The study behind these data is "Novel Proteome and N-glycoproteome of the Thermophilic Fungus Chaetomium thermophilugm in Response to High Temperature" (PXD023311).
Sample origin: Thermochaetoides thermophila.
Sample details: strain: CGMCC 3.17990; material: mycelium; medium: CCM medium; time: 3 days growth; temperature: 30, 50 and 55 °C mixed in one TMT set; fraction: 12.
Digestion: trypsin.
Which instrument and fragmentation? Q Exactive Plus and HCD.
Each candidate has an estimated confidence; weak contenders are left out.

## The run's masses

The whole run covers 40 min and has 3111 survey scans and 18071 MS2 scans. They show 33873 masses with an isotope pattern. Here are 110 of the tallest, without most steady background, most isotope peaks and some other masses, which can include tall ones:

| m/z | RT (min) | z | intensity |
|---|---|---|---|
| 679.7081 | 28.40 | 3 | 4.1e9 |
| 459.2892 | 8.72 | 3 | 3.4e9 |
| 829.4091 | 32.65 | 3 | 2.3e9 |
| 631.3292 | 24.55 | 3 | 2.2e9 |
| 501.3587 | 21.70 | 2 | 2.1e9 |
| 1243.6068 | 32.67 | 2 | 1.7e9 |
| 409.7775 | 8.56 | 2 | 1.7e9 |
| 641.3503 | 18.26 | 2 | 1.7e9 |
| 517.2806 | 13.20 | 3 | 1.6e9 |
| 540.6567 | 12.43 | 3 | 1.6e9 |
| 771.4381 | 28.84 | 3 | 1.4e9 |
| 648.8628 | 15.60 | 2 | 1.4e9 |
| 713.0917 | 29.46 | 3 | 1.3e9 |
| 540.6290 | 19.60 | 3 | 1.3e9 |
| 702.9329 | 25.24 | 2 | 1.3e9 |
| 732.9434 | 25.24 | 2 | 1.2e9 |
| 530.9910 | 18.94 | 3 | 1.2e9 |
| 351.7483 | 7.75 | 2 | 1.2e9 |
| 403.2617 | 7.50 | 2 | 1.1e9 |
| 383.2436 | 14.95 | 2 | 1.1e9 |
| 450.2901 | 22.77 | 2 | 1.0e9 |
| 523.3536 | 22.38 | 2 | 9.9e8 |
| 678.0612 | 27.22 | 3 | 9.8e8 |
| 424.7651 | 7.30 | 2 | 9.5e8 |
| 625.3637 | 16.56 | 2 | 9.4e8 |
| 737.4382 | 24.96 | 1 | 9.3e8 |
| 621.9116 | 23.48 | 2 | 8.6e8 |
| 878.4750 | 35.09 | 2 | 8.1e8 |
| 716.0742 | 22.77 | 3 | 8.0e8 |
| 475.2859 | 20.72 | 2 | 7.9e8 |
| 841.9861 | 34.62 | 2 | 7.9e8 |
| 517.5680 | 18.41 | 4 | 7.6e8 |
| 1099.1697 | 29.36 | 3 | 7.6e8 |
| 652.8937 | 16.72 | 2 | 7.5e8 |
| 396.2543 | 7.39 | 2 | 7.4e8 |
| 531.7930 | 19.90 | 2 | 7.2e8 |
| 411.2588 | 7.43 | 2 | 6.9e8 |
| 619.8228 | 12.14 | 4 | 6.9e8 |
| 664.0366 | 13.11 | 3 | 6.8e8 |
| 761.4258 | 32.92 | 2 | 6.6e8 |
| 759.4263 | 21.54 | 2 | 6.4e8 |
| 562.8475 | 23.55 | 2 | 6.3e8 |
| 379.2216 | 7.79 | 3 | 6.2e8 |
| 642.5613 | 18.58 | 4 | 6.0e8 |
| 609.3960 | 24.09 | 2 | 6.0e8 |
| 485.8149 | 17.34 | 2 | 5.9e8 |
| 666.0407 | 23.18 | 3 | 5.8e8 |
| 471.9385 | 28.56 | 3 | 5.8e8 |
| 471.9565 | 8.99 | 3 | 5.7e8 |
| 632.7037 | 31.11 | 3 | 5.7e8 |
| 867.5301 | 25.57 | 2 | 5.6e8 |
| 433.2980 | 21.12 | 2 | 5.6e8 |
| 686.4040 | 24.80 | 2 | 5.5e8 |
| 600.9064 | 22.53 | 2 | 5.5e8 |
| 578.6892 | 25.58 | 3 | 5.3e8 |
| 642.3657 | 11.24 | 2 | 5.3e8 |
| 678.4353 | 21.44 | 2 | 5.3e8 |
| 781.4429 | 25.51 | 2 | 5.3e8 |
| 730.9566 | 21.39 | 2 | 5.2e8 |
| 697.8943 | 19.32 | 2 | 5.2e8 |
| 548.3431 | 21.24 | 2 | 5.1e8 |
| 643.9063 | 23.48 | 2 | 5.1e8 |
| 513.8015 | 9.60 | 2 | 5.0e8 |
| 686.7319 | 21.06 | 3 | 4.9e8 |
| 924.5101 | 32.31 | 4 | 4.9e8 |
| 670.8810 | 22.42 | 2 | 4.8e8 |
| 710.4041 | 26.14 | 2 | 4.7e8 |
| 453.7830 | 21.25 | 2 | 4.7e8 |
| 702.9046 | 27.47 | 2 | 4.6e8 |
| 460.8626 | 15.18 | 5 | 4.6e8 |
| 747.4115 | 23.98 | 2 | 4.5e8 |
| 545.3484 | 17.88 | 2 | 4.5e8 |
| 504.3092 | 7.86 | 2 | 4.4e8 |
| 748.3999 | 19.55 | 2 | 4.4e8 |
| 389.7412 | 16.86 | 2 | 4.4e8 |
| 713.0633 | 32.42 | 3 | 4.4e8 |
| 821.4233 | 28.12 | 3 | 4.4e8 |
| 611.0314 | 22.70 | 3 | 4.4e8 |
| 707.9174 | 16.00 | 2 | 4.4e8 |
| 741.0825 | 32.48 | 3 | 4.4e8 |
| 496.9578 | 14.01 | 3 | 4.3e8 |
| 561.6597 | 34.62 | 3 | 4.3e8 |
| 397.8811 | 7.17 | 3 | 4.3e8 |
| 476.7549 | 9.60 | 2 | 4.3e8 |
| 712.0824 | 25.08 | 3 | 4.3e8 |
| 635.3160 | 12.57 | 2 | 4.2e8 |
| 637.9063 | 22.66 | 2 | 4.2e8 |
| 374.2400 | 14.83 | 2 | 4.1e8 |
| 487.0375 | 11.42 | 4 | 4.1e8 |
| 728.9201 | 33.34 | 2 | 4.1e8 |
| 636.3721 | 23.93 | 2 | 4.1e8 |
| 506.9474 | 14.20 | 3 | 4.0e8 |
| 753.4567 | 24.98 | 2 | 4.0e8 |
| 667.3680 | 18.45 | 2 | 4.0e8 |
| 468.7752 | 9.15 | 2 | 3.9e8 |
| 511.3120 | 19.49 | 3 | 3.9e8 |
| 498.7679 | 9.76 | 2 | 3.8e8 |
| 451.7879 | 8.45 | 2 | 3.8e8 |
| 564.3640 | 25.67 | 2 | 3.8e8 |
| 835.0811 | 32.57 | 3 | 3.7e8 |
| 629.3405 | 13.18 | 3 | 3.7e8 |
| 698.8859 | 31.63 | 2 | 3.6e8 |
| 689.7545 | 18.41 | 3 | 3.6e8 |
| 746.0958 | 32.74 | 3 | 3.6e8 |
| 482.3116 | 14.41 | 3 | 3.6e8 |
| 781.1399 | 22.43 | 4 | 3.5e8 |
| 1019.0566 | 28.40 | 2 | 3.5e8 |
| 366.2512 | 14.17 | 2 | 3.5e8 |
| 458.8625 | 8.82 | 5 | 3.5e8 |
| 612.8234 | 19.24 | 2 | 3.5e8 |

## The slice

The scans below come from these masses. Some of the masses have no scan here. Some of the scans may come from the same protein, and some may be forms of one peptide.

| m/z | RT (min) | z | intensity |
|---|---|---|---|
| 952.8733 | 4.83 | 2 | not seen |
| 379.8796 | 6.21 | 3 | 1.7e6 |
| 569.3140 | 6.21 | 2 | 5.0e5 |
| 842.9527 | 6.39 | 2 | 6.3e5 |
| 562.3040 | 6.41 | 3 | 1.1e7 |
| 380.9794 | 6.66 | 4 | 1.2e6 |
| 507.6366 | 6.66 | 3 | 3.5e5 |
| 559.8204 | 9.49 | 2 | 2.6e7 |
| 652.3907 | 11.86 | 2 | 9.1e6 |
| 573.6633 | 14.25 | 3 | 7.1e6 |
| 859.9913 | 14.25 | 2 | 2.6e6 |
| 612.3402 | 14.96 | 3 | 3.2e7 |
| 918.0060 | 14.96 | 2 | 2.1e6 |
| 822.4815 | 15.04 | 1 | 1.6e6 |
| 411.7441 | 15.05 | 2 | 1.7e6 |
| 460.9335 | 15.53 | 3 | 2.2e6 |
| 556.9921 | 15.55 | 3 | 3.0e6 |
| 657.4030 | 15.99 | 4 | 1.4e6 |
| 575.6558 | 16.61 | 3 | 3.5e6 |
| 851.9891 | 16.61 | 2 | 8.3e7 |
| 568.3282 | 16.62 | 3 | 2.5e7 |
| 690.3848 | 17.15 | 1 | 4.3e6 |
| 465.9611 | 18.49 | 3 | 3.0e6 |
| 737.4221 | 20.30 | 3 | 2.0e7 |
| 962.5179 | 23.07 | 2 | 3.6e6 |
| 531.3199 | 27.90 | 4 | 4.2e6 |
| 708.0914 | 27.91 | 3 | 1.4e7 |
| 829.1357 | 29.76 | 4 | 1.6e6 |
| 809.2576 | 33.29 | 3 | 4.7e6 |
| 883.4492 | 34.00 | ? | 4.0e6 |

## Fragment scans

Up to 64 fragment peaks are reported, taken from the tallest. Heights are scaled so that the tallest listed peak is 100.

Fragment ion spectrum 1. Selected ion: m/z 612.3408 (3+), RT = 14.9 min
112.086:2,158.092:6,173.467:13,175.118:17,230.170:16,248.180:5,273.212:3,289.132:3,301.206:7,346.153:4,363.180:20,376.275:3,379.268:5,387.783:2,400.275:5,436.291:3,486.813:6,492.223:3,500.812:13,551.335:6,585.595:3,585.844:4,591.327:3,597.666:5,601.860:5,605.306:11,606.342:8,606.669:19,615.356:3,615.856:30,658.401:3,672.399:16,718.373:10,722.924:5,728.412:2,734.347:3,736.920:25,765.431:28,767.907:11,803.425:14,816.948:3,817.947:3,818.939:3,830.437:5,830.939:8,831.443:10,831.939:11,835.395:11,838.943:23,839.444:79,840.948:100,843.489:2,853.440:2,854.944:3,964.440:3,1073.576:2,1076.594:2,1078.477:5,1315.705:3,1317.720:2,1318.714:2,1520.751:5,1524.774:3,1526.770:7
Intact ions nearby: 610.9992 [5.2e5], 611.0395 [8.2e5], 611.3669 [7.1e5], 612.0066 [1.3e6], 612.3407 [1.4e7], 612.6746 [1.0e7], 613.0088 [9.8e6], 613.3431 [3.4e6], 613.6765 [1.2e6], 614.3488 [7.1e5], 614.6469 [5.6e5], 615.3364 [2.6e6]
Peaks accounted for: y1 +R 175.118, y3 +GM 363.180, y4 +E 492.223, y5 +L 605.306, y6 +E 734.347, y7 +T 835.395, y8 +E 964.440, y9 +N 1078.477, y10++ +K(tmt) 718.373, y11++ +V 767.907, b1 +(tmt)-A 301.206, b2 +V 400.275, b3++ +K(tmt) 379.268, b4++ +N 436.291, b5++ +E 500.812, b6++ +T 551.335, b7++ +E 615.856, b8++ +L 672.399, b9++ +E 736.920, b10++ +G 765.431, y1-NH3 158.092, y2-NH3 289.132, y3-NH3 346.153, b9-NH3++ 728.412, a1 273.212, prec-H2O+++ 606.342, prec-NH3+++ 606.669, imm R-NH3 112.086, whole tag 230.170
ID: (tmt)-AVK(tmt)NETELEGMR
How sure: confident

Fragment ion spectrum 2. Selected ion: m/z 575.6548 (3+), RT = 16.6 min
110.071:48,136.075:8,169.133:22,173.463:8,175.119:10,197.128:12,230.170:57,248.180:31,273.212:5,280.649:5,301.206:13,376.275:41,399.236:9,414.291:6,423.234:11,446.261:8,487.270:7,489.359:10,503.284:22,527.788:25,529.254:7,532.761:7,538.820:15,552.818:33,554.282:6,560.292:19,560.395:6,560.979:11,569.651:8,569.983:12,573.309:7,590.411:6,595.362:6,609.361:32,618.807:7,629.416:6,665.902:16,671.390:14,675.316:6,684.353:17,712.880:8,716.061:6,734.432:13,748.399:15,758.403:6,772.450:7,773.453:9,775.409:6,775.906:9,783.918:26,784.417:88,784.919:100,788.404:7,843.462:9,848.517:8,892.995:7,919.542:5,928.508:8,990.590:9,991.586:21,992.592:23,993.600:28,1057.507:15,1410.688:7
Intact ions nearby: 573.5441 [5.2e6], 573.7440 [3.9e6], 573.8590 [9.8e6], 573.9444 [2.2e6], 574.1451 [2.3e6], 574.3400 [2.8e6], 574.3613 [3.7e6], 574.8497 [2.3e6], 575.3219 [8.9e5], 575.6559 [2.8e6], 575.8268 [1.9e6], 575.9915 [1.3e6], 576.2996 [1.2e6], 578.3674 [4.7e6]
Peaks accounted for: no assignments
ID: no reliable match

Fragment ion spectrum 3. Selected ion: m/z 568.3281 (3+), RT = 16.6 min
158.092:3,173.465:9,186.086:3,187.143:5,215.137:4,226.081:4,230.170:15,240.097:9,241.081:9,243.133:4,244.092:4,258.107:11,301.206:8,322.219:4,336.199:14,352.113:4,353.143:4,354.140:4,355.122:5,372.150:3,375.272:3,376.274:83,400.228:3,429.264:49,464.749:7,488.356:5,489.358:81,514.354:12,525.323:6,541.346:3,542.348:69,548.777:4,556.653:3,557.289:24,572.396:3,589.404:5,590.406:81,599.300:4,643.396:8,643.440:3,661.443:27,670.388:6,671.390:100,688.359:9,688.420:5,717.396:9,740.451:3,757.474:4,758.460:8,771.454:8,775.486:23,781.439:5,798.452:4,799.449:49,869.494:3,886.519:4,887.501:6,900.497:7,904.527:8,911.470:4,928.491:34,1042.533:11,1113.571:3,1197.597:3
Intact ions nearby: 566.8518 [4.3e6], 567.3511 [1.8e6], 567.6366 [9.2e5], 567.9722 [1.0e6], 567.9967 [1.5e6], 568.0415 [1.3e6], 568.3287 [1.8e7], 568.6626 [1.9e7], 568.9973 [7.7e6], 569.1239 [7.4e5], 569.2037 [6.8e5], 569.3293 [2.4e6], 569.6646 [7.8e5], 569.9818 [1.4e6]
Peaks accounted for: y1 +K(tmt) 376.274, y2 +L 489.358, y3 +T 590.406, y4 +A 661.443, y5 +N 775.486, y6 +E 904.527, b1 +(tmt)-A 301.206, b2 +Q 429.264, b3 +L 542.348, b4 +E 671.390, b5 +Q 799.449, b6 +E 928.491, b7 +N 1042.533, b8 +A 1113.571, y3-H2O 572.396, y4-H2O++ 322.219, y5-H2O 757.474, y5-NH3 758.460, y6-H2O 886.519, y6-NH3 887.501, b3-NH3 525.323, b5-H2O 781.439, b6-NH3 911.470, b9-NH3 1197.597, a3 514.354, a4 643.396, a5 771.454, a6 900.497, internal NA-CO 158.092, internal NA 186.086, internal TL-CO 187.143, internal TL 215.137, internal EN-H2O 226.081, internal EQ-H2O 240.097, internal LE 243.133, internal EN 244.092, internal EQ 258.107, internal QEN-H2O 354.140, internal QEN 372.150, whole tag 230.170
ID: (tmt)-AQLEQENATLK(tmt)
How sure: confident

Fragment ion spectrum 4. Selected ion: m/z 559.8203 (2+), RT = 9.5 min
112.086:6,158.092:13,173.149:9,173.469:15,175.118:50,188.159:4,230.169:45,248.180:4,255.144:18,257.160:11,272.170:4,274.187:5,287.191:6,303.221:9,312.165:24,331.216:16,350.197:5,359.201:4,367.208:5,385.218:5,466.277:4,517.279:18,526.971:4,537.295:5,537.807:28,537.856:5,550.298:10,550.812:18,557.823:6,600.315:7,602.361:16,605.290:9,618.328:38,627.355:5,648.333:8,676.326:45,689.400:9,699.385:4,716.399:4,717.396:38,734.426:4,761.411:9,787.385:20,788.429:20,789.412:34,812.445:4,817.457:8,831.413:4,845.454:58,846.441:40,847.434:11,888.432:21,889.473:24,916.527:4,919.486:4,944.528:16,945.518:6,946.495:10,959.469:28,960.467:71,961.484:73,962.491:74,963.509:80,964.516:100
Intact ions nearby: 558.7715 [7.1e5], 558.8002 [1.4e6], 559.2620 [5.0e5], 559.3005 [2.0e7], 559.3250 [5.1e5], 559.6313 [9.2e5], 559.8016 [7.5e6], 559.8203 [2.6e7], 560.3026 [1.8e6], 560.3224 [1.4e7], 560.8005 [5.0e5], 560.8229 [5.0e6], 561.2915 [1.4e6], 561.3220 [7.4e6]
Peaks accounted for: y1 +R 175.118, y2 +V 274.187, y5 +TVQ 602.361, y7 +GE 788.429, b1 +(tmt)-T 331.216, b3 +GE 517.279, b4 +T 618.328, b5 +V 717.396, b6 +Q 845.454, b7 +V 944.528, y1-NH3 158.092, y2-NH3 257.160, y3-NH3 385.218, b4-H2O 600.315, b5-H2O 699.385, a1 303.221, a5 689.400, a6 817.457, a7 916.527, prec-H2O++ 550.812, imm R-NH3 112.086, whole tag 230.169
ID: (tmt)-TGETVQVR
How sure: confident

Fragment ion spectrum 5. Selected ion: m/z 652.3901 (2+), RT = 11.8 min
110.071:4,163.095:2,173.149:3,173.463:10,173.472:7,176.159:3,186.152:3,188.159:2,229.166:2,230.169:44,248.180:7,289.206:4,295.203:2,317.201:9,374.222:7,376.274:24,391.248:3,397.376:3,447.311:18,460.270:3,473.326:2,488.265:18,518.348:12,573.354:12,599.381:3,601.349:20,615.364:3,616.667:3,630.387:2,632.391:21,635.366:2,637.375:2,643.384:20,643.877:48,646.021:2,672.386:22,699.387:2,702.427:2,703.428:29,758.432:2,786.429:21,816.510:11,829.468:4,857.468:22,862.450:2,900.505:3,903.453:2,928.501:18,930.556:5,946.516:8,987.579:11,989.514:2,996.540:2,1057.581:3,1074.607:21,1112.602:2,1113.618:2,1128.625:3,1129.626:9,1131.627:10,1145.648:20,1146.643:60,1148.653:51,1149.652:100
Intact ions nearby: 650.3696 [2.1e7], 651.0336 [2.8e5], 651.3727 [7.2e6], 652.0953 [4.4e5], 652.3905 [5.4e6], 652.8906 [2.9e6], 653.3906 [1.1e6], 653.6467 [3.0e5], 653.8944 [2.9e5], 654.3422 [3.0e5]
Peaks accounted for: y1 +K(tmt) 376.274, y2 +A 447.311, y3 +A 518.348, y4 +N 632.391, y5 +A 703.428, y6 +L 816.510, y7 +N 930.556, y8 +G 987.579, b1 +(tmt)-S 317.201, b2 +G 374.222, b3 +N 488.265, b4 +L 601.349, b5 +A 672.386, b6 +N 786.429, b7 +A 857.468, b8 +A 928.501, y4-NH3 615.364, a1 289.206, a3 460.270, a4 573.354, a6 758.432, a7 829.468, a8 900.505, prec-H2O++ 643.384, prec-NH3++ 643.877, whole tag 230.169
ID: (tmt)-SGNLANAAK(tmt)
How sure: confident

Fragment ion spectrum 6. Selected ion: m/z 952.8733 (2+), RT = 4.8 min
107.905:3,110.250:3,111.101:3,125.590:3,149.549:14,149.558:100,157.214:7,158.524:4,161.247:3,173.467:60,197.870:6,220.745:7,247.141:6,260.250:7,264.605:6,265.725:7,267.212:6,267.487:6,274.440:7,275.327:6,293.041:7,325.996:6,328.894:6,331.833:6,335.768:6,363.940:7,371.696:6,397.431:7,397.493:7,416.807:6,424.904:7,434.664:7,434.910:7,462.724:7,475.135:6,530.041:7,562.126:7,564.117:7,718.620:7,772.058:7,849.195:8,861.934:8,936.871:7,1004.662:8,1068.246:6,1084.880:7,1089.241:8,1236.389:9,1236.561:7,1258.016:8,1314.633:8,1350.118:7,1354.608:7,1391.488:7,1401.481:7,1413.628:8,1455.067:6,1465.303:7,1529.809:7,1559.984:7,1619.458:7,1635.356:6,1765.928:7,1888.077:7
Peaks accounted for: no assignments
ID: unidentified

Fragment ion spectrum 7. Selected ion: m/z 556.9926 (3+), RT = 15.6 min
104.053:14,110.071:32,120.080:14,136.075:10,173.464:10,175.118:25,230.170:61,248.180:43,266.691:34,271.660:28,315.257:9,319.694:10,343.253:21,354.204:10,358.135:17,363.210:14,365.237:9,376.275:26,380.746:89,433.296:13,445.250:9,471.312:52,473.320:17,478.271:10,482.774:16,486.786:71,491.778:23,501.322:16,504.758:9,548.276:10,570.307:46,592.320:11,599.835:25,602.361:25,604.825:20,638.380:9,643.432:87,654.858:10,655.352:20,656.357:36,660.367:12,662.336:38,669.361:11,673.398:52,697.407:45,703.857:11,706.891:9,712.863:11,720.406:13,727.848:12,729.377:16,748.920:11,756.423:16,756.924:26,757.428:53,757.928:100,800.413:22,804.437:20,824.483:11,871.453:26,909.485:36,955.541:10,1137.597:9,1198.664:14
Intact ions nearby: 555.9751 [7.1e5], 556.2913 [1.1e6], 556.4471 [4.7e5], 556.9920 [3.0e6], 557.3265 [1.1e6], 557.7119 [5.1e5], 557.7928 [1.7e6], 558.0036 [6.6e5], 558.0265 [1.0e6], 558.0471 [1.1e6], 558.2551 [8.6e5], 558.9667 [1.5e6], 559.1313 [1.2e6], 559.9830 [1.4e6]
Peaks accounted for: y1 +K(tmt) 376.275, y2++ +R 266.691, y4++ +LD 380.746, y6++ +PD 486.786, y8 +PE 1198.664, y8++ 599.835, b1 +(tmt)-L 343.253, b2 +Q 471.312, b4 +PE 697.407, b6 +PD 909.485, b8 +LD 1137.597, y6-NH3 955.541, y6-NH3++ 478.271, y9-H2O++ 654.858, y9-NH3++ 655.352, a1 315.257, whole tag 230.170
ID: (tmt)-LQPEPDLDRK(tmt)
How sure: confident

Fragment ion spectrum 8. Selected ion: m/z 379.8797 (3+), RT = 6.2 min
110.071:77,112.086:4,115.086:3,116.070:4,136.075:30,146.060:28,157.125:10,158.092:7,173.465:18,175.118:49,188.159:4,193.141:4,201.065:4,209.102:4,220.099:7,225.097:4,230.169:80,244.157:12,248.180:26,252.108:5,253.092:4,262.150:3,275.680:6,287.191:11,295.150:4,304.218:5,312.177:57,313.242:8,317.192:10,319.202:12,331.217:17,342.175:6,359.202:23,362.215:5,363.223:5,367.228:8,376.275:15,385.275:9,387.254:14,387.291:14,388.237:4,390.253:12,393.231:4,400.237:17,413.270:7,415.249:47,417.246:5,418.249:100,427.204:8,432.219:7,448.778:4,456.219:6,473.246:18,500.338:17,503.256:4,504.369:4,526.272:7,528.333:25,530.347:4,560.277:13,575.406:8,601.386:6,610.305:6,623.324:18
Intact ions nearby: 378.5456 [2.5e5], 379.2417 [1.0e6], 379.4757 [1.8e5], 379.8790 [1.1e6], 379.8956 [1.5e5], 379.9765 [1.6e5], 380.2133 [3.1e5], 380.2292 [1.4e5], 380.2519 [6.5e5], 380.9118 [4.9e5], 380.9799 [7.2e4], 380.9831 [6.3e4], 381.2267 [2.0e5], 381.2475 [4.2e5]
Peaks accounted for: y1 +R 175.118, y2 +H 312.177, y3 +D 427.204, y4 +V 526.272, y5 +P 623.324, b1 +(tmt)-T 331.217, b2 +S 418.249, y1-NH3 158.092, y2-NH3 295.150, b2-H2O 400.237, a2 390.253, internal DH-CO 225.097, internal DH 253.092, imm H 110.071, imm R-NH3 112.086, whole tag 230.169
ID: (tmt)-TSPPVDHR
How sure: probable

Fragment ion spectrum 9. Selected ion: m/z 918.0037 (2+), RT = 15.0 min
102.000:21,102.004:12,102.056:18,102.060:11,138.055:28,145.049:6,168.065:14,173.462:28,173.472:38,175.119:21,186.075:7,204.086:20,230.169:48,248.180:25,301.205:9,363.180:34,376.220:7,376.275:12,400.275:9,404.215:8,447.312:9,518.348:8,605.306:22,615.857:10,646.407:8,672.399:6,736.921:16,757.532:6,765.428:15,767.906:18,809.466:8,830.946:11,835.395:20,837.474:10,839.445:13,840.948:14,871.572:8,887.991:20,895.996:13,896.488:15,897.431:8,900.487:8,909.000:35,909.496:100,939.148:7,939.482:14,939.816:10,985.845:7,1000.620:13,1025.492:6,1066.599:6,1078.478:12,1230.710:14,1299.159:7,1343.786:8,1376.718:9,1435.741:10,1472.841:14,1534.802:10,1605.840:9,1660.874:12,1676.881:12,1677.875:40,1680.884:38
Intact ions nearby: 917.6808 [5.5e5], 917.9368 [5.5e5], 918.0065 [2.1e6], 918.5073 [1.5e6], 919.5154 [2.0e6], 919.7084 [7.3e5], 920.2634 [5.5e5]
The same neutral mass as scan 1, at another charge and at about the same time. Shared peaks include that scan's b9++, b10++, y1, y3, y5, y7, y9 and y11++.
Peaks accounted for: y1 +R 175.119, y3 +GM 363.180, y5 +LE 605.306, y7 +TE 835.395, y9 +NE 1078.478, y10 +K(tmt) 1435.741, y11 +V 1534.802, y11++ 767.906, b1 +(tmt)-A 301.205, b2 +V 400.275, b3 +K(tmt) 757.532, b4 +N 871.572, b5 +E 1000.620, b7 +TE 1230.710, b7++ 615.857, b8 +L 1343.786, b8++ 672.399, b9 +E 1472.841, b9++ 736.921, b10++ +G 765.428, b11 +M 1660.874, b11++ 830.946, prec-H2O++ 909.000, prec-NH3++ 909.496, imm E 102.056, whole tag 230.169
ID: (tmt)-AVK(tmt)NETELEGMR
How sure: confident

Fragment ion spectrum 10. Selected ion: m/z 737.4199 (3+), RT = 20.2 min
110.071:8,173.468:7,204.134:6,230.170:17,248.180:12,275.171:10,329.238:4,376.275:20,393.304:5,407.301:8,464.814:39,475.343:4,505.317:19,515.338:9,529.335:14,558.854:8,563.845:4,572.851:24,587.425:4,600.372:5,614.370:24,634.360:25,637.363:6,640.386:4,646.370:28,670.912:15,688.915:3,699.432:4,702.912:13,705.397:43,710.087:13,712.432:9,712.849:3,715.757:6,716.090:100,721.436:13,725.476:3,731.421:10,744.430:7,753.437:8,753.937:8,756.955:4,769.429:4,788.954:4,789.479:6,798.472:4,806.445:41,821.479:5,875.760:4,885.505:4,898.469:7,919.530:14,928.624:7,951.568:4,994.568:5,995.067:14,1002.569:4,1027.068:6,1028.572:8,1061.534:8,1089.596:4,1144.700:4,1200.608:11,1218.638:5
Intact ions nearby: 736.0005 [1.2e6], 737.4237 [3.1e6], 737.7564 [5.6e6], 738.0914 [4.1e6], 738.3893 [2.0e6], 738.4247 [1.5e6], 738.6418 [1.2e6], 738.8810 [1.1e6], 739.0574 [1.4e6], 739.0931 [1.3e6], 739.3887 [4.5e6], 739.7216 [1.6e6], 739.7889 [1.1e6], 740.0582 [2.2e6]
Peaks accounted for: y1 +K(tmt) 376.275, y2 +E 505.317, y3 +E 634.360, y4 +A 705.397, y5 +T 806.445, y6 +L 919.530, b1 +(tmt)-K(tmt) 587.425, b3++ +LI 407.301, b4 +D 928.624, b4++ 464.814, b5++ +E 529.335, b6 +S 1144.700, b6++ 572.851, b7++ +M(ox) 646.370, b8++ +L 702.912, b9++ +T 753.437, b10++ +A 788.954, y7-CH4SO 1002.569, y8-CH4SO 1089.596, y9-CH4SO 1218.638, b6-H2O++ 563.845, b7-H2O++ 637.363, b9-H2O++ 744.430, prec-CH4SO+++ 716.090, prec-H2O+++ 731.421, whole tag 230.170, b9++ iso1 753.937
ID: (tmt)-K(tmt)LIDESM(ox)LTAEEK(tmt)
How sure: confident
Likely co-fragmented peptide: (tmt)-M(ox)LVTVPEHYEETYK(tmt) (3+), giving y3 640.386, y4 769.429, y5 898.469, y6 1061.534

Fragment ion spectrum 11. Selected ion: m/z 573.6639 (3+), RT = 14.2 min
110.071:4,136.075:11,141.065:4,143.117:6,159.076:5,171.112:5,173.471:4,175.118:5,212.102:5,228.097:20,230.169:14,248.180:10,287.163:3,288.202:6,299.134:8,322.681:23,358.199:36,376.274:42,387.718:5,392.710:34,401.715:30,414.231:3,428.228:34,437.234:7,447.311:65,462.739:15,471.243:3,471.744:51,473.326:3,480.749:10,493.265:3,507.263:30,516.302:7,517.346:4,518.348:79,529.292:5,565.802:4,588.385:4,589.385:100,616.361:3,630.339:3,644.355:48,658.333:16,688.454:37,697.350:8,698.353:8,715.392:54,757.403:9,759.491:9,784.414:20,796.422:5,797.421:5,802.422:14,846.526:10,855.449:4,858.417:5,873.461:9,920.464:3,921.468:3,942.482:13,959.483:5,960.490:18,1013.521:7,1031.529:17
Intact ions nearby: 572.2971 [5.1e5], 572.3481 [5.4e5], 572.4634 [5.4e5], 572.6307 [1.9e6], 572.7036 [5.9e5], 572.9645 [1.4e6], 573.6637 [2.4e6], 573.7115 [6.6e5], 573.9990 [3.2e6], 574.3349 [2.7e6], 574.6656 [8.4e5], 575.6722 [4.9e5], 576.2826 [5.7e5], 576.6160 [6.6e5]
Peaks accounted for: y1 +K(tmt) 376.274, y2 +A 447.311, y3 +A 518.348, y4 +A 589.385, y5 +V 688.454, y6 +A 759.491, y7 +S 846.526, b6 644.355, b7 +A 715.392, b8 +S 802.422, b9 +A 873.461, b10 +S 960.490, b11 +A 1031.529, b8-H2O 784.414, b9-H2O 855.449, b10-H2O 942.482, b11-H2O 1013.521, a6 616.361, internal AS-H2O 141.065, internal AV-CO 143.117, internal AS 159.076, internal AV 171.112, whole tag 230.169
ID: (tmt)-SAGAGAASASAVAAAK(tmt)
How sure: confident

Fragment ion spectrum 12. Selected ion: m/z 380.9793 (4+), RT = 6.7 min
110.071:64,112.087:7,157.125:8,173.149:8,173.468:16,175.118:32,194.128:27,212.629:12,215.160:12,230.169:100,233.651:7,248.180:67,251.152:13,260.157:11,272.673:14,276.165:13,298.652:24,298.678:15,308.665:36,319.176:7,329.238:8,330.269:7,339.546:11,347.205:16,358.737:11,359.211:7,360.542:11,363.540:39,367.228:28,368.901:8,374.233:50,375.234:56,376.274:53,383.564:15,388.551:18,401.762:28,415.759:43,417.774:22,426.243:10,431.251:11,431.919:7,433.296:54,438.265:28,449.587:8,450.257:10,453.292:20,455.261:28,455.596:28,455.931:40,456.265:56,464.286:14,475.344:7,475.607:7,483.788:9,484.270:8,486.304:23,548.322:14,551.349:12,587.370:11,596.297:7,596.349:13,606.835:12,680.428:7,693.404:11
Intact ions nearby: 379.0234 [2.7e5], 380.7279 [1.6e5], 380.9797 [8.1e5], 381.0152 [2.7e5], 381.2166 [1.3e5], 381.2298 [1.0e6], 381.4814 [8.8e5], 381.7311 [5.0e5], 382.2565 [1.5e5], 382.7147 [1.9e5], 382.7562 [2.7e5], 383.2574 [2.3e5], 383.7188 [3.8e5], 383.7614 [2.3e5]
Peaks accounted for: y1 +K(tmt) 376.274, y2 +G 433.296, y3 +D 548.322, y4++ +K(tmt) 453.292, b2++ +(tmt)-RD 251.152, b3++ +D 308.665, b5+++ +K(tmt)D 363.540, b2-NH3 484.270, imm R-NH3 112.087, whole tag 230.169
ID: (tmt)-RDDK(tmt)DGK(tmt)
How sure: probable

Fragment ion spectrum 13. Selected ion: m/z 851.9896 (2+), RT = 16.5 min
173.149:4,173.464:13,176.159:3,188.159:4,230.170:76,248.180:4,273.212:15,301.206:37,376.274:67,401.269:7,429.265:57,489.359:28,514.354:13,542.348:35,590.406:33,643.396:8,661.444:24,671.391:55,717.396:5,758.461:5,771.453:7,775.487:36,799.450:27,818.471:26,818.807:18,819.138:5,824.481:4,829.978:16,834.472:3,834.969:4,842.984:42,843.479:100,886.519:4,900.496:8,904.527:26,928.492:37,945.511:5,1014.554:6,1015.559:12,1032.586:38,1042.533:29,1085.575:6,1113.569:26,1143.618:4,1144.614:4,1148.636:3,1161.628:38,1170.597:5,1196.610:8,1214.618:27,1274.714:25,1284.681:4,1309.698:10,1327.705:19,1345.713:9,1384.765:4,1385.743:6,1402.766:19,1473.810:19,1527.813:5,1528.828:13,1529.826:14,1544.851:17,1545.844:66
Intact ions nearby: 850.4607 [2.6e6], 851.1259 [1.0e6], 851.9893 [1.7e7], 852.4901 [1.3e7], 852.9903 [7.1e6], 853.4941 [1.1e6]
The same neutral mass as scan 3, in a different charge state and at about the same time. Recurring here: scan 3's b7, b8, y1, y2, y3, y4, y5 and y6.
Peaks accounted for: y1 +K(tmt) 376.274, y2 +L 489.359, y3 +T 590.406, y4 +A 661.444, y5 +N 775.487, y6 +E 904.527, y7 +Q 1032.586, y8 +E 1161.628, y9 +L 1274.714, y10 +Q 1402.766, b1 +(tmt)-A 301.206, b2 +Q 429.265, b3 +L 542.348, b4 +E 671.391, b5 +Q 799.450, b6 +E 928.492, b7 +N 1042.533, b8 +A 1113.569, b9 +T 1214.618, b10 +L 1327.705, y5-NH3 758.461, y6-H2O 886.519, y7-NH3 1015.559, y8-H2O 1143.618, y10-H2O 1384.765, y10-NH3 1385.743, b9-H2O 1196.610, b10-H2O 1309.698, a1 273.212, a2 401.269, a3 514.354, a4 643.396, a5 771.453, a6 900.496, a8 1085.575, prec-H2O++ 842.984, prec-NH3++ 843.479, whole tag 230.170, y8-H2O iso1 1144.614
ID: (tmt)-AQLEQENATLK(tmt)
How sure: confident

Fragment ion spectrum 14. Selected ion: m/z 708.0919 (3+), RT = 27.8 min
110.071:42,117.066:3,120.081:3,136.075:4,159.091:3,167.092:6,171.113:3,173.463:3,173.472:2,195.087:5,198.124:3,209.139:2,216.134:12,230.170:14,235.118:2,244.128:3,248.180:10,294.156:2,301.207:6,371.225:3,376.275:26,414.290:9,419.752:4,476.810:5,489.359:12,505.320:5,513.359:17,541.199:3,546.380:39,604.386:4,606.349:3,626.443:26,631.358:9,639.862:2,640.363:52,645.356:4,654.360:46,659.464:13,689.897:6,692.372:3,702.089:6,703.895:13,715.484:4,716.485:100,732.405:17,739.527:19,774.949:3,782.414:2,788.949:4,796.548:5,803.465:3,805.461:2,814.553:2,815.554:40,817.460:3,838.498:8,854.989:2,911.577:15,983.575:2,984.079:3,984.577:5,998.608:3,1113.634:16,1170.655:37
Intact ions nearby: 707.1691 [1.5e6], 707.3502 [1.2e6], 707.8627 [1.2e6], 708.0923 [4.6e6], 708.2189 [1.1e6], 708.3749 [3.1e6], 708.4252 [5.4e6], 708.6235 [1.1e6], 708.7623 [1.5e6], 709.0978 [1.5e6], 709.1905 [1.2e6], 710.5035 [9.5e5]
Peaks accounted for: y1 +K(tmt) 376.275, y2 +I 489.359, y3 +G 546.380, y4 +L 659.464, y5 +G 716.485, y6 +V 815.554, y7++ +H 476.810, y8++ +G 505.320, y10++ +SD 606.349, y12++ +GD 692.372, y14++ +LI 805.461, y15++ +V 854.989, b1 +(tmt)-A 301.207, b2 +I 414.290, b3 +V 513.359, b4 +L 626.443, b5 +I 739.527, b6 +G 796.548, b7 +D 911.577, b8 +S 998.608, b9 +D 1113.634, b10 +G 1170.655, b11++ +H 654.360, b12++ +V 703.895, b13++ +G 732.405, b14++ +L 788.949, b15++ +G 817.460, b11-H2O++ 645.356, prec-H2O+++ 702.089, internal GH-CO 167.092, internal IG 171.113, internal GH 195.087, internal GHV 294.156, imm H 110.071, whole tag 230.170
ID: (tmt)-AIVLIGDSDGHVGLGIK(tmt)
How sure: confident

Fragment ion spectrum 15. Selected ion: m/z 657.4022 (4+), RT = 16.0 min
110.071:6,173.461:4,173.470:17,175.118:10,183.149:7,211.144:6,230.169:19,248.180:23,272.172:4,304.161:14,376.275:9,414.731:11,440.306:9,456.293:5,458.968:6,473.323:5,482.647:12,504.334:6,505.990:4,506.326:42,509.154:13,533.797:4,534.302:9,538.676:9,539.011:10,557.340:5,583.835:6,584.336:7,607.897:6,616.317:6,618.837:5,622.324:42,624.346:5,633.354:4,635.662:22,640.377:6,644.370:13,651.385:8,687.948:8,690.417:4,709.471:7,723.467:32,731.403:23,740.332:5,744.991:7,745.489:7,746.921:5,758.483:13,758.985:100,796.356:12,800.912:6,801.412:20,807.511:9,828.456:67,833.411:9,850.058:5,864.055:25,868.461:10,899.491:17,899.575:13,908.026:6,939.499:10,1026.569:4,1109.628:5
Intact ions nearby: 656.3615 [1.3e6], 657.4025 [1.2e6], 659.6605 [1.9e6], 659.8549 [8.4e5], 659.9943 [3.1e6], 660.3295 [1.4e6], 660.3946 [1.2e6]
Peaks accounted for: y1 +R 175.118, y2 +P 272.172, y4 +LA 456.293, y5 +T 557.340, y6 +S 644.370, y7 +S 731.403, y8 +P 828.456, y8++ 414.731, y9 +A 899.491, y11 +PI 1109.628, b6++ 687.948, b6+++ 458.968, b7++ +A 723.467, b7+++ 482.647, b8++ +A 758.985, b8+++ 506.326, b9++ +P 807.511, b9+++ 538.676, b10++ +I 864.055, b11++ +A 899.575, b14+++ +PSS 690.417, internal PI-CO 183.149, internal PI 211.144, whole tag 230.169, b9+++ iso1 539.011
ID: (tmt)-K(tmt)K(tmt)LESTAAPIAPSSTLAPR at M+1
How sure: confident

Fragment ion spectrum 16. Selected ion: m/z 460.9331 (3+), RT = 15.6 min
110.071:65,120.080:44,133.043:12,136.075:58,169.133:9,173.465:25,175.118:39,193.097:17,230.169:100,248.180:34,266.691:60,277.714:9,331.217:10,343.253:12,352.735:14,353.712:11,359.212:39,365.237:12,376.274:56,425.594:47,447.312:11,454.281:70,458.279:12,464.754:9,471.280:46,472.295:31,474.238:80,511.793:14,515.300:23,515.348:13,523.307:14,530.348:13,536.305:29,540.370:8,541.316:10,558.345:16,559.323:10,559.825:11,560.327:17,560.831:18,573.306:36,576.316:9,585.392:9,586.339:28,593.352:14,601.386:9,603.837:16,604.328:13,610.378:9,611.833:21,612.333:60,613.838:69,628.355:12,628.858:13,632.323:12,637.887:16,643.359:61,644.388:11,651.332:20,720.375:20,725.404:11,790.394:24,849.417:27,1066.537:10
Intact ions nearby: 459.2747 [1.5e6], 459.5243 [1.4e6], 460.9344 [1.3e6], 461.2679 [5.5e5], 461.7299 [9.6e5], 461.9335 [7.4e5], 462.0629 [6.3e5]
Peaks accounted for: y1 +R 175.118, y2++ +K(tmt) 266.691, y5++ +VFE 454.281, y6++ +D 511.793, b1 +(tmt)-E 359.212, b2 +D 474.238, b3 +V 573.306, b4 +F 720.375, b5 +E 849.417, b6++ +K(tmt) 603.837, y2-NH3 515.348, y3-NH3 644.388, imm F 120.080, whole tag 230.169
ID: (tmt)-EDVFEK(tmt)R
How sure: confident

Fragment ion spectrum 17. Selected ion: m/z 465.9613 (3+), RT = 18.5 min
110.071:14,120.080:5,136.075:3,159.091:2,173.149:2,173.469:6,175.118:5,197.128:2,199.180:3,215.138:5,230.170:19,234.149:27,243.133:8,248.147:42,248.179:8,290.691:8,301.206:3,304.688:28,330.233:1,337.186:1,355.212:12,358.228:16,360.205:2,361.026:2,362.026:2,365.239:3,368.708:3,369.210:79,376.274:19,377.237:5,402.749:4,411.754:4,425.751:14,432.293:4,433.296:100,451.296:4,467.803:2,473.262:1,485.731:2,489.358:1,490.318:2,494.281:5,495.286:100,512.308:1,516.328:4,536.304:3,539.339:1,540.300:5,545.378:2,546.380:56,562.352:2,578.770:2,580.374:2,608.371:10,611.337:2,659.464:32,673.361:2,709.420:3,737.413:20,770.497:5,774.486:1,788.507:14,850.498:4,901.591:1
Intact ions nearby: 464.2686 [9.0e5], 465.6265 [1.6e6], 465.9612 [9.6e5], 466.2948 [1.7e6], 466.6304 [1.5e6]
Peaks accounted for: y1 +K(tmt) 376.274, y2 +G 433.296, y3 +I 546.380, y4 +L 659.464, y4++ 330.233, y5 +E 788.507, y6 +L 901.591, y6++ 451.296, b1 +(tmt)-A 301.206, b2 +G 358.228, b3 +H 495.286, b3++ 248.147, b4 +L 608.371, b4++ 304.688, b5 +E 737.413, b5++ 369.210, b6 +L 850.498, b6++ 425.751, y5-H2O 770.497, b5-H2O++ 360.205, a4 580.374, a5 709.420, internal LE-CO 215.138, internal LE 243.133, imm H 110.071, whole tag 230.170
ID: (tmt)-AGHLELIGK(tmt)
How sure: confident

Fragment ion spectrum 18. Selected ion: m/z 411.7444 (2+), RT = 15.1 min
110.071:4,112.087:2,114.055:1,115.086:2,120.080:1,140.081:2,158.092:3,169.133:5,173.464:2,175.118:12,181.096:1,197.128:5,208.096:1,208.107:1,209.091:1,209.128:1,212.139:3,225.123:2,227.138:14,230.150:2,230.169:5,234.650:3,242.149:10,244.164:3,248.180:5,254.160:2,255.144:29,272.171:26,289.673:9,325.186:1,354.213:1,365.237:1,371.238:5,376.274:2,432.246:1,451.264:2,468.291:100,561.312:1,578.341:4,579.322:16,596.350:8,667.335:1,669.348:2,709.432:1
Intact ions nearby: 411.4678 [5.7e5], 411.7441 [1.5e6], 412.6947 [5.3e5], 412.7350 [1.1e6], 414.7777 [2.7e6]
Peaks accounted for: y1 +R 175.118, y2 +P 272.171, y3 +V 371.238, y4 +P 468.291, y4++ 234.650, y5 +Q 596.350, y6 +L 709.432, b1 +(ac)-A 114.055, b2 +L 227.138, y1-NH3 158.092, y2-H2O 254.160, y2-NH3 255.144, y3-NH3 354.213, y4-NH3 451.264, y5-NH3 579.322, b2-H2O 209.128, internal PV-CO 169.133, internal PV 197.128, internal LQ 242.149, internal QPV 325.186, imm R-NH3 112.087
ID: (ac)-ALQPVPR
How sure: confident

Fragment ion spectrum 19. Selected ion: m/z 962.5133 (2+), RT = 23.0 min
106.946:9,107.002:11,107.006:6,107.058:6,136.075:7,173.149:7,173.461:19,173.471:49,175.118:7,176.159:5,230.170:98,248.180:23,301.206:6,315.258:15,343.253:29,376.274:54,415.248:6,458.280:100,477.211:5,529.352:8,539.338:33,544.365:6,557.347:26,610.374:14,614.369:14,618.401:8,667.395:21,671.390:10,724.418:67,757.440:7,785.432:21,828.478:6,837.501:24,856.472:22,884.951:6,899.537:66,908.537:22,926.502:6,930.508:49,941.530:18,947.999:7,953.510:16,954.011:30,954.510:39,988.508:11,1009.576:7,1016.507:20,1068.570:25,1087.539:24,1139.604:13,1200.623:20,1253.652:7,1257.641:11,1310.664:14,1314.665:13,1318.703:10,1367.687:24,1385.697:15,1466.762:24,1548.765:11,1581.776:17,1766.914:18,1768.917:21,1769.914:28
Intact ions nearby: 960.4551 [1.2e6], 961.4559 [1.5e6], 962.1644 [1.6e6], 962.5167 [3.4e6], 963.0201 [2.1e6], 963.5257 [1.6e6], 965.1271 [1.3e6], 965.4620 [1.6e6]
Peaks accounted for: y1 +K(tmt) 376.274, y2 +Y 539.338, y3 +A 610.374, y4 +G 667.395, y5 +G 724.418, y6 +L 837.501, y7 +A 908.537, y8 +C(cam) 1068.570, y9 +A 1139.604, y10 +N 1253.652, y11 +G 1310.664, y12 +G 1367.687, y13 +V 1466.762, y14 +D 1581.776, b1 +(tmt)-L 343.253, b2 +D 458.280, b3 +V 557.347, b4 +G 614.369, b5 +G 671.390, b6 +N 785.432, b7 +A 856.472, b8 +C(cam) 1016.507, b9 +A 1087.539, b10 +L 1200.623, b11 +G 1257.641, b12 +G 1314.665, b13 +A 1385.697, b14 +Y 1548.765, a1 315.258, a3 529.352, a6 757.440, a7 828.478, a8 988.508, prec-H2O++ 953.510, prec-NH3++ 954.011, imm Y 136.075, whole tag 230.170, prec-NH3++ iso1 954.510
ID: (tmt)-LDVGGNAC(cam)ALGGAYK(tmt)
How sure: probable

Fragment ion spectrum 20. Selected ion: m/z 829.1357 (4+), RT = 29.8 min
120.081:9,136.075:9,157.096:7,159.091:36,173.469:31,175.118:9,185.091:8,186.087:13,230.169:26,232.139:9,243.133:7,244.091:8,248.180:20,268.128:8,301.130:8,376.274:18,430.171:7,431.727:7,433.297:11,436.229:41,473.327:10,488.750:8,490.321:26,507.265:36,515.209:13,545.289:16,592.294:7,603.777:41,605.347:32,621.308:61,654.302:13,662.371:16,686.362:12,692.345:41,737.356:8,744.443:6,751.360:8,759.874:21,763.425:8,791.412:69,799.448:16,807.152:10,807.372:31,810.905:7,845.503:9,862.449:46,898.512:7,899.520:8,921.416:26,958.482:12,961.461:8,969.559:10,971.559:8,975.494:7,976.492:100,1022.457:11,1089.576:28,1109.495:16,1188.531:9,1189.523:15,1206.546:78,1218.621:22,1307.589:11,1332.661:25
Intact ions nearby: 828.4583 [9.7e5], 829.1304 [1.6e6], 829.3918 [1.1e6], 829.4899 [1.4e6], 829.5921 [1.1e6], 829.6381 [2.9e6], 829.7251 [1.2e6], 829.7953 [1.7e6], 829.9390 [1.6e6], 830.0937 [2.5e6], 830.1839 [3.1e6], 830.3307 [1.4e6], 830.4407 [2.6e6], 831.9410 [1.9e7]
Peaks accounted for: no assignments
ID: unassigned

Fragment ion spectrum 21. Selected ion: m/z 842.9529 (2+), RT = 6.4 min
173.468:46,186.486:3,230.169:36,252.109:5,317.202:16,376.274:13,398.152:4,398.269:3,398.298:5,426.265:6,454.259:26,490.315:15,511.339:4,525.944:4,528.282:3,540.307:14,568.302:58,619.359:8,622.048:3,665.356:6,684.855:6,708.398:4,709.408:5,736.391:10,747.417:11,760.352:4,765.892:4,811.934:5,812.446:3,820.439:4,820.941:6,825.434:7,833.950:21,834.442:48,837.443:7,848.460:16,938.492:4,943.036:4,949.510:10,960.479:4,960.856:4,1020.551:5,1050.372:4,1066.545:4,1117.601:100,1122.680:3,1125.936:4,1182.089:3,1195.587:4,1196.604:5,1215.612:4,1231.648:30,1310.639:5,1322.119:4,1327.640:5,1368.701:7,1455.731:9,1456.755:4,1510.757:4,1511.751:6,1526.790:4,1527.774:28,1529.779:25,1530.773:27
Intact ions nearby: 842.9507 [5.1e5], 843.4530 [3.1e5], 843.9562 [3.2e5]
Peaks accounted for: y1 +K(tmt) 376.274, y2 +N 490.315, y3 +E 619.359, y4 +Q 747.417, y5 +T 848.460, y6 +T 949.510, y7 +A 1020.551, y8 +P 1117.601, y9 +N 1231.648, y10 +H 1368.701, y10++ 684.855, b1 +(tmt)-S 317.202, b2 +H 454.259, b3 +N 568.302, b4 +P 665.356, b5 +A 736.391, b6 +T 837.443, b7 +T 938.492, b8 +Q 1066.545, b9 +E 1195.587, a2 426.265, a3 540.307, a5 708.398, prec-H2O++ 833.950, prec-NH3++ 834.442, internal HN 252.109, whole tag 230.169
ID: (tmt)-SHNPATTQENK(tmt)
How sure: confident

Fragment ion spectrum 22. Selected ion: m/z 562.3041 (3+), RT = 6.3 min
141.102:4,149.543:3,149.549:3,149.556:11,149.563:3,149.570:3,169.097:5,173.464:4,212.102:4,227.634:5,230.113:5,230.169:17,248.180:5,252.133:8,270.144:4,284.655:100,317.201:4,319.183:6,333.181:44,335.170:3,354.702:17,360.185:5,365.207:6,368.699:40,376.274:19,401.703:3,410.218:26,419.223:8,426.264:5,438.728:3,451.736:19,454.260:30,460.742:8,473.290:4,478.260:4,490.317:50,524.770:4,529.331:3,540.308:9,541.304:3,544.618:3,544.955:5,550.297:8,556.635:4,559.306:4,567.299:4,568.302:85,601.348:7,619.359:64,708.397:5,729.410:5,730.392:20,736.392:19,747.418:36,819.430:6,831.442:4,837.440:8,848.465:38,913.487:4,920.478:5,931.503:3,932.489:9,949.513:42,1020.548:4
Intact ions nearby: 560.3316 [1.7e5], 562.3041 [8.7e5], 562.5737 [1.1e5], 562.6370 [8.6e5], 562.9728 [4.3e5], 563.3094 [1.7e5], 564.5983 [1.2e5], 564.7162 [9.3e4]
Same neutral mass as scan 21, at another charge and at about the same time. Shared peaks include that scan's b6, y1, y2, y3, y4, y5, y6 and y7.
Peaks accounted for: y1 +K(tmt) 376.274, y2 +N 490.317, y3 +E 619.359, y4 +Q 747.418, y5 +T 848.465, y6 +T 949.513, y7 +A 1020.548, y8++ +P 559.306, b1 +(tmt)-S 317.201, b2 +H 454.260, b2++ 227.634, b3 +N 568.302, b3++ 284.655, b4++ +P 333.181, b5 +A 736.392, b5++ 368.699, b6 +T 837.440, b6++ 419.223, y2-NH3 473.290, y3-H2O 601.348, y4-H2O 729.410, y4-NH3 730.392, y4-H2O++ 365.207, y5-NH3 831.442, y6-H2O 931.503, y6-NH3 932.489, b3-H2O 550.297, b5-NH3++ 360.185, b6-H2O 819.430, b6-H2O++ 410.218, b7-H2O 920.478, b7-H2O++ 460.742, b8-H2O++ 524.770, a2 426.264, a3 540.308, a5 708.397, internal PA-CO 141.102, internal PA 169.097, internal NP 212.102, internal TQ 230.113, internal PAT-H2O 252.133, internal PAT 270.144, whole tag 230.169
ID: (tmt)-SHNPATTQENK(tmt)
How sure: confident

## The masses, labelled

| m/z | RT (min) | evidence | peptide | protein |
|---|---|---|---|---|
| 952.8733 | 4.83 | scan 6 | unknown | - |
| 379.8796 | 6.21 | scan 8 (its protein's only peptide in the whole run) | (tmt)-TSPPVDHR | Putative sequence-specific DNA binding protein (G0S194) (rests on one peptide) |
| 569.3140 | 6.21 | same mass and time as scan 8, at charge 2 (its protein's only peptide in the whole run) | (tmt)-TSPPVDHR | Putative sequence-specific DNA binding protein (G0S194) (rests on one peptide) |
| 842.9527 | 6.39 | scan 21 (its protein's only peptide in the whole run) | (tmt)-SHNPATTQENK(tmt) | Bis(5'-adenosyl)-triphosphatase (G0S5H0) (rests on one peptide) |
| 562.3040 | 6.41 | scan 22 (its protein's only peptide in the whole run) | (tmt)-SHNPATTQENK(tmt) | Bis(5'-adenosyl)-triphosphatase (G0S5H0) (rests on one peptide) |
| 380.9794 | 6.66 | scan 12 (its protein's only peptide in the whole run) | (tmt)-RDDK(tmt)DGK(tmt) | Endonuclease (G0SHB9) (rests on one peptide) |
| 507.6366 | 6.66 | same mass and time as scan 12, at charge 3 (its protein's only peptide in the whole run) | (tmt)-RDDK(tmt)DGK(tmt) | Endonuclease (G0SHB9) (rests on one peptide) |
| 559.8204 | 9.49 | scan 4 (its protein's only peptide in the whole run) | (tmt)-TGETVQVR | Clavaminate synthase-like protein (G0SBW0) (rests on one peptide) |
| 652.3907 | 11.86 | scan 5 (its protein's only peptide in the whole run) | (tmt)-SGNLANAAK(tmt) | Peroxisomal adenine nucleotide transporter 1 (G0S748) (rests on one peptide) |
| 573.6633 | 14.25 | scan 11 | (tmt)-SAGAGAASASAVAAAK(tmt) | Putative microtubule binding protein (G0S410) |
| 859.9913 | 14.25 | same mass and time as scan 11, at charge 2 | (tmt)-SAGAGAASASAVAAAK(tmt) | Putative microtubule binding protein (G0S410) |
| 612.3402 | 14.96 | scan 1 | (tmt)-AVK(tmt)NETELEGMR | Probable Xaa-Pro aminopeptidase P (G0S4E0) |
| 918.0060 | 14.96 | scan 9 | (tmt)-AVK(tmt)NETELEGMR | Probable Xaa-Pro aminopeptidase P (G0S4E0) |
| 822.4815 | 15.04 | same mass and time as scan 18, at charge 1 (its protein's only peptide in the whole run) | (ac)-ALQPVPR | NUP37 (rests on one peptide) |
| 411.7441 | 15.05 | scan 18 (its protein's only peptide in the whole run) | (ac)-ALQPVPR | NUP37 (rests on one peptide) |
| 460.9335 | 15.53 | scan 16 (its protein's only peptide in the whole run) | (tmt)-EDVFEK(tmt)R | GTP-binding protein (G0SH91) (rests on one peptide) |
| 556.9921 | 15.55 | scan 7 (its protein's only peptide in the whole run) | (tmt)-LQPEPDLDRK(tmt) | Uncharacterized protein (G0S371) (rests on one peptide) |
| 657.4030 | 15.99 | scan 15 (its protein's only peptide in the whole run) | (tmt)-K(tmt)K(tmt)LESTAAPIAPSSTLAPR at M+1 | Endonuclease (G0SHB9) (rests on one peptide) |
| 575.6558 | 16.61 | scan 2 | unknown | - |
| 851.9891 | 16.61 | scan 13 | (tmt)-AQLEQENATLK(tmt) | Putative microtubule binding protein (G0S410) |
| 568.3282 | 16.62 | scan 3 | (tmt)-AQLEQENATLK(tmt) | Putative microtubule binding protein (G0S410) |
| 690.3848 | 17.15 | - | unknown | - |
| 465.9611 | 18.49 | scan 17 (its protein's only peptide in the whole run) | (tmt)-AGHLELIGK(tmt) | Uncharacterized protein (G0SDM0) (rests on one peptide) |
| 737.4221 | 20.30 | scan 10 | (tmt)-K(tmt)LIDESM(ox)LTAEEK(tmt) | Probable Xaa-Pro aminopeptidase P (G0S4E0) |
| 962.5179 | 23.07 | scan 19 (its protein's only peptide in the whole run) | (tmt)-LDVGGNAC(cam)ALGGAYK(tmt) | Xylulose kinase (G0S4E8) (rests on one peptide) |
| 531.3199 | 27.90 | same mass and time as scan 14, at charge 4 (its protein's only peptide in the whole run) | (tmt)-AIVLIGDSDGHVGLGIK(tmt) | Small ribosomal subunit protein uS5 (G0SAV4) (rests on one peptide) |
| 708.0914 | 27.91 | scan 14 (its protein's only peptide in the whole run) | (tmt)-AIVLIGDSDGHVGLGIK(tmt) | Small ribosomal subunit protein uS5 (G0SAV4) (rests on one peptide) |
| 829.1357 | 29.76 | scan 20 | unknown | - |
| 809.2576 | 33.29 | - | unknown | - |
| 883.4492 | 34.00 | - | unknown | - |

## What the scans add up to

- Scans 1, 9 and 10: 2 peptides of Probable Xaa-Pro aminopeptidase P (CTHT_0022480, G0S4E0, Chaetomium thermophilum). These scans cover residues 414-425 and 667-679 of its 714 residues.
- Scans 3, 11 and 13: 2 peptides of Putative microtubule binding protein (CTHT_0022150, G0S410, Chaetomium thermophilum). These scans cover residues 158-184 of its 255 residues.
- Scans 12 and 15: 2 peptides of Endonuclease (CTHT_0069470, G0SHB9, Chaetomium thermophilum). These scans cover residues 38-56 and 237-243 of its 350 residues.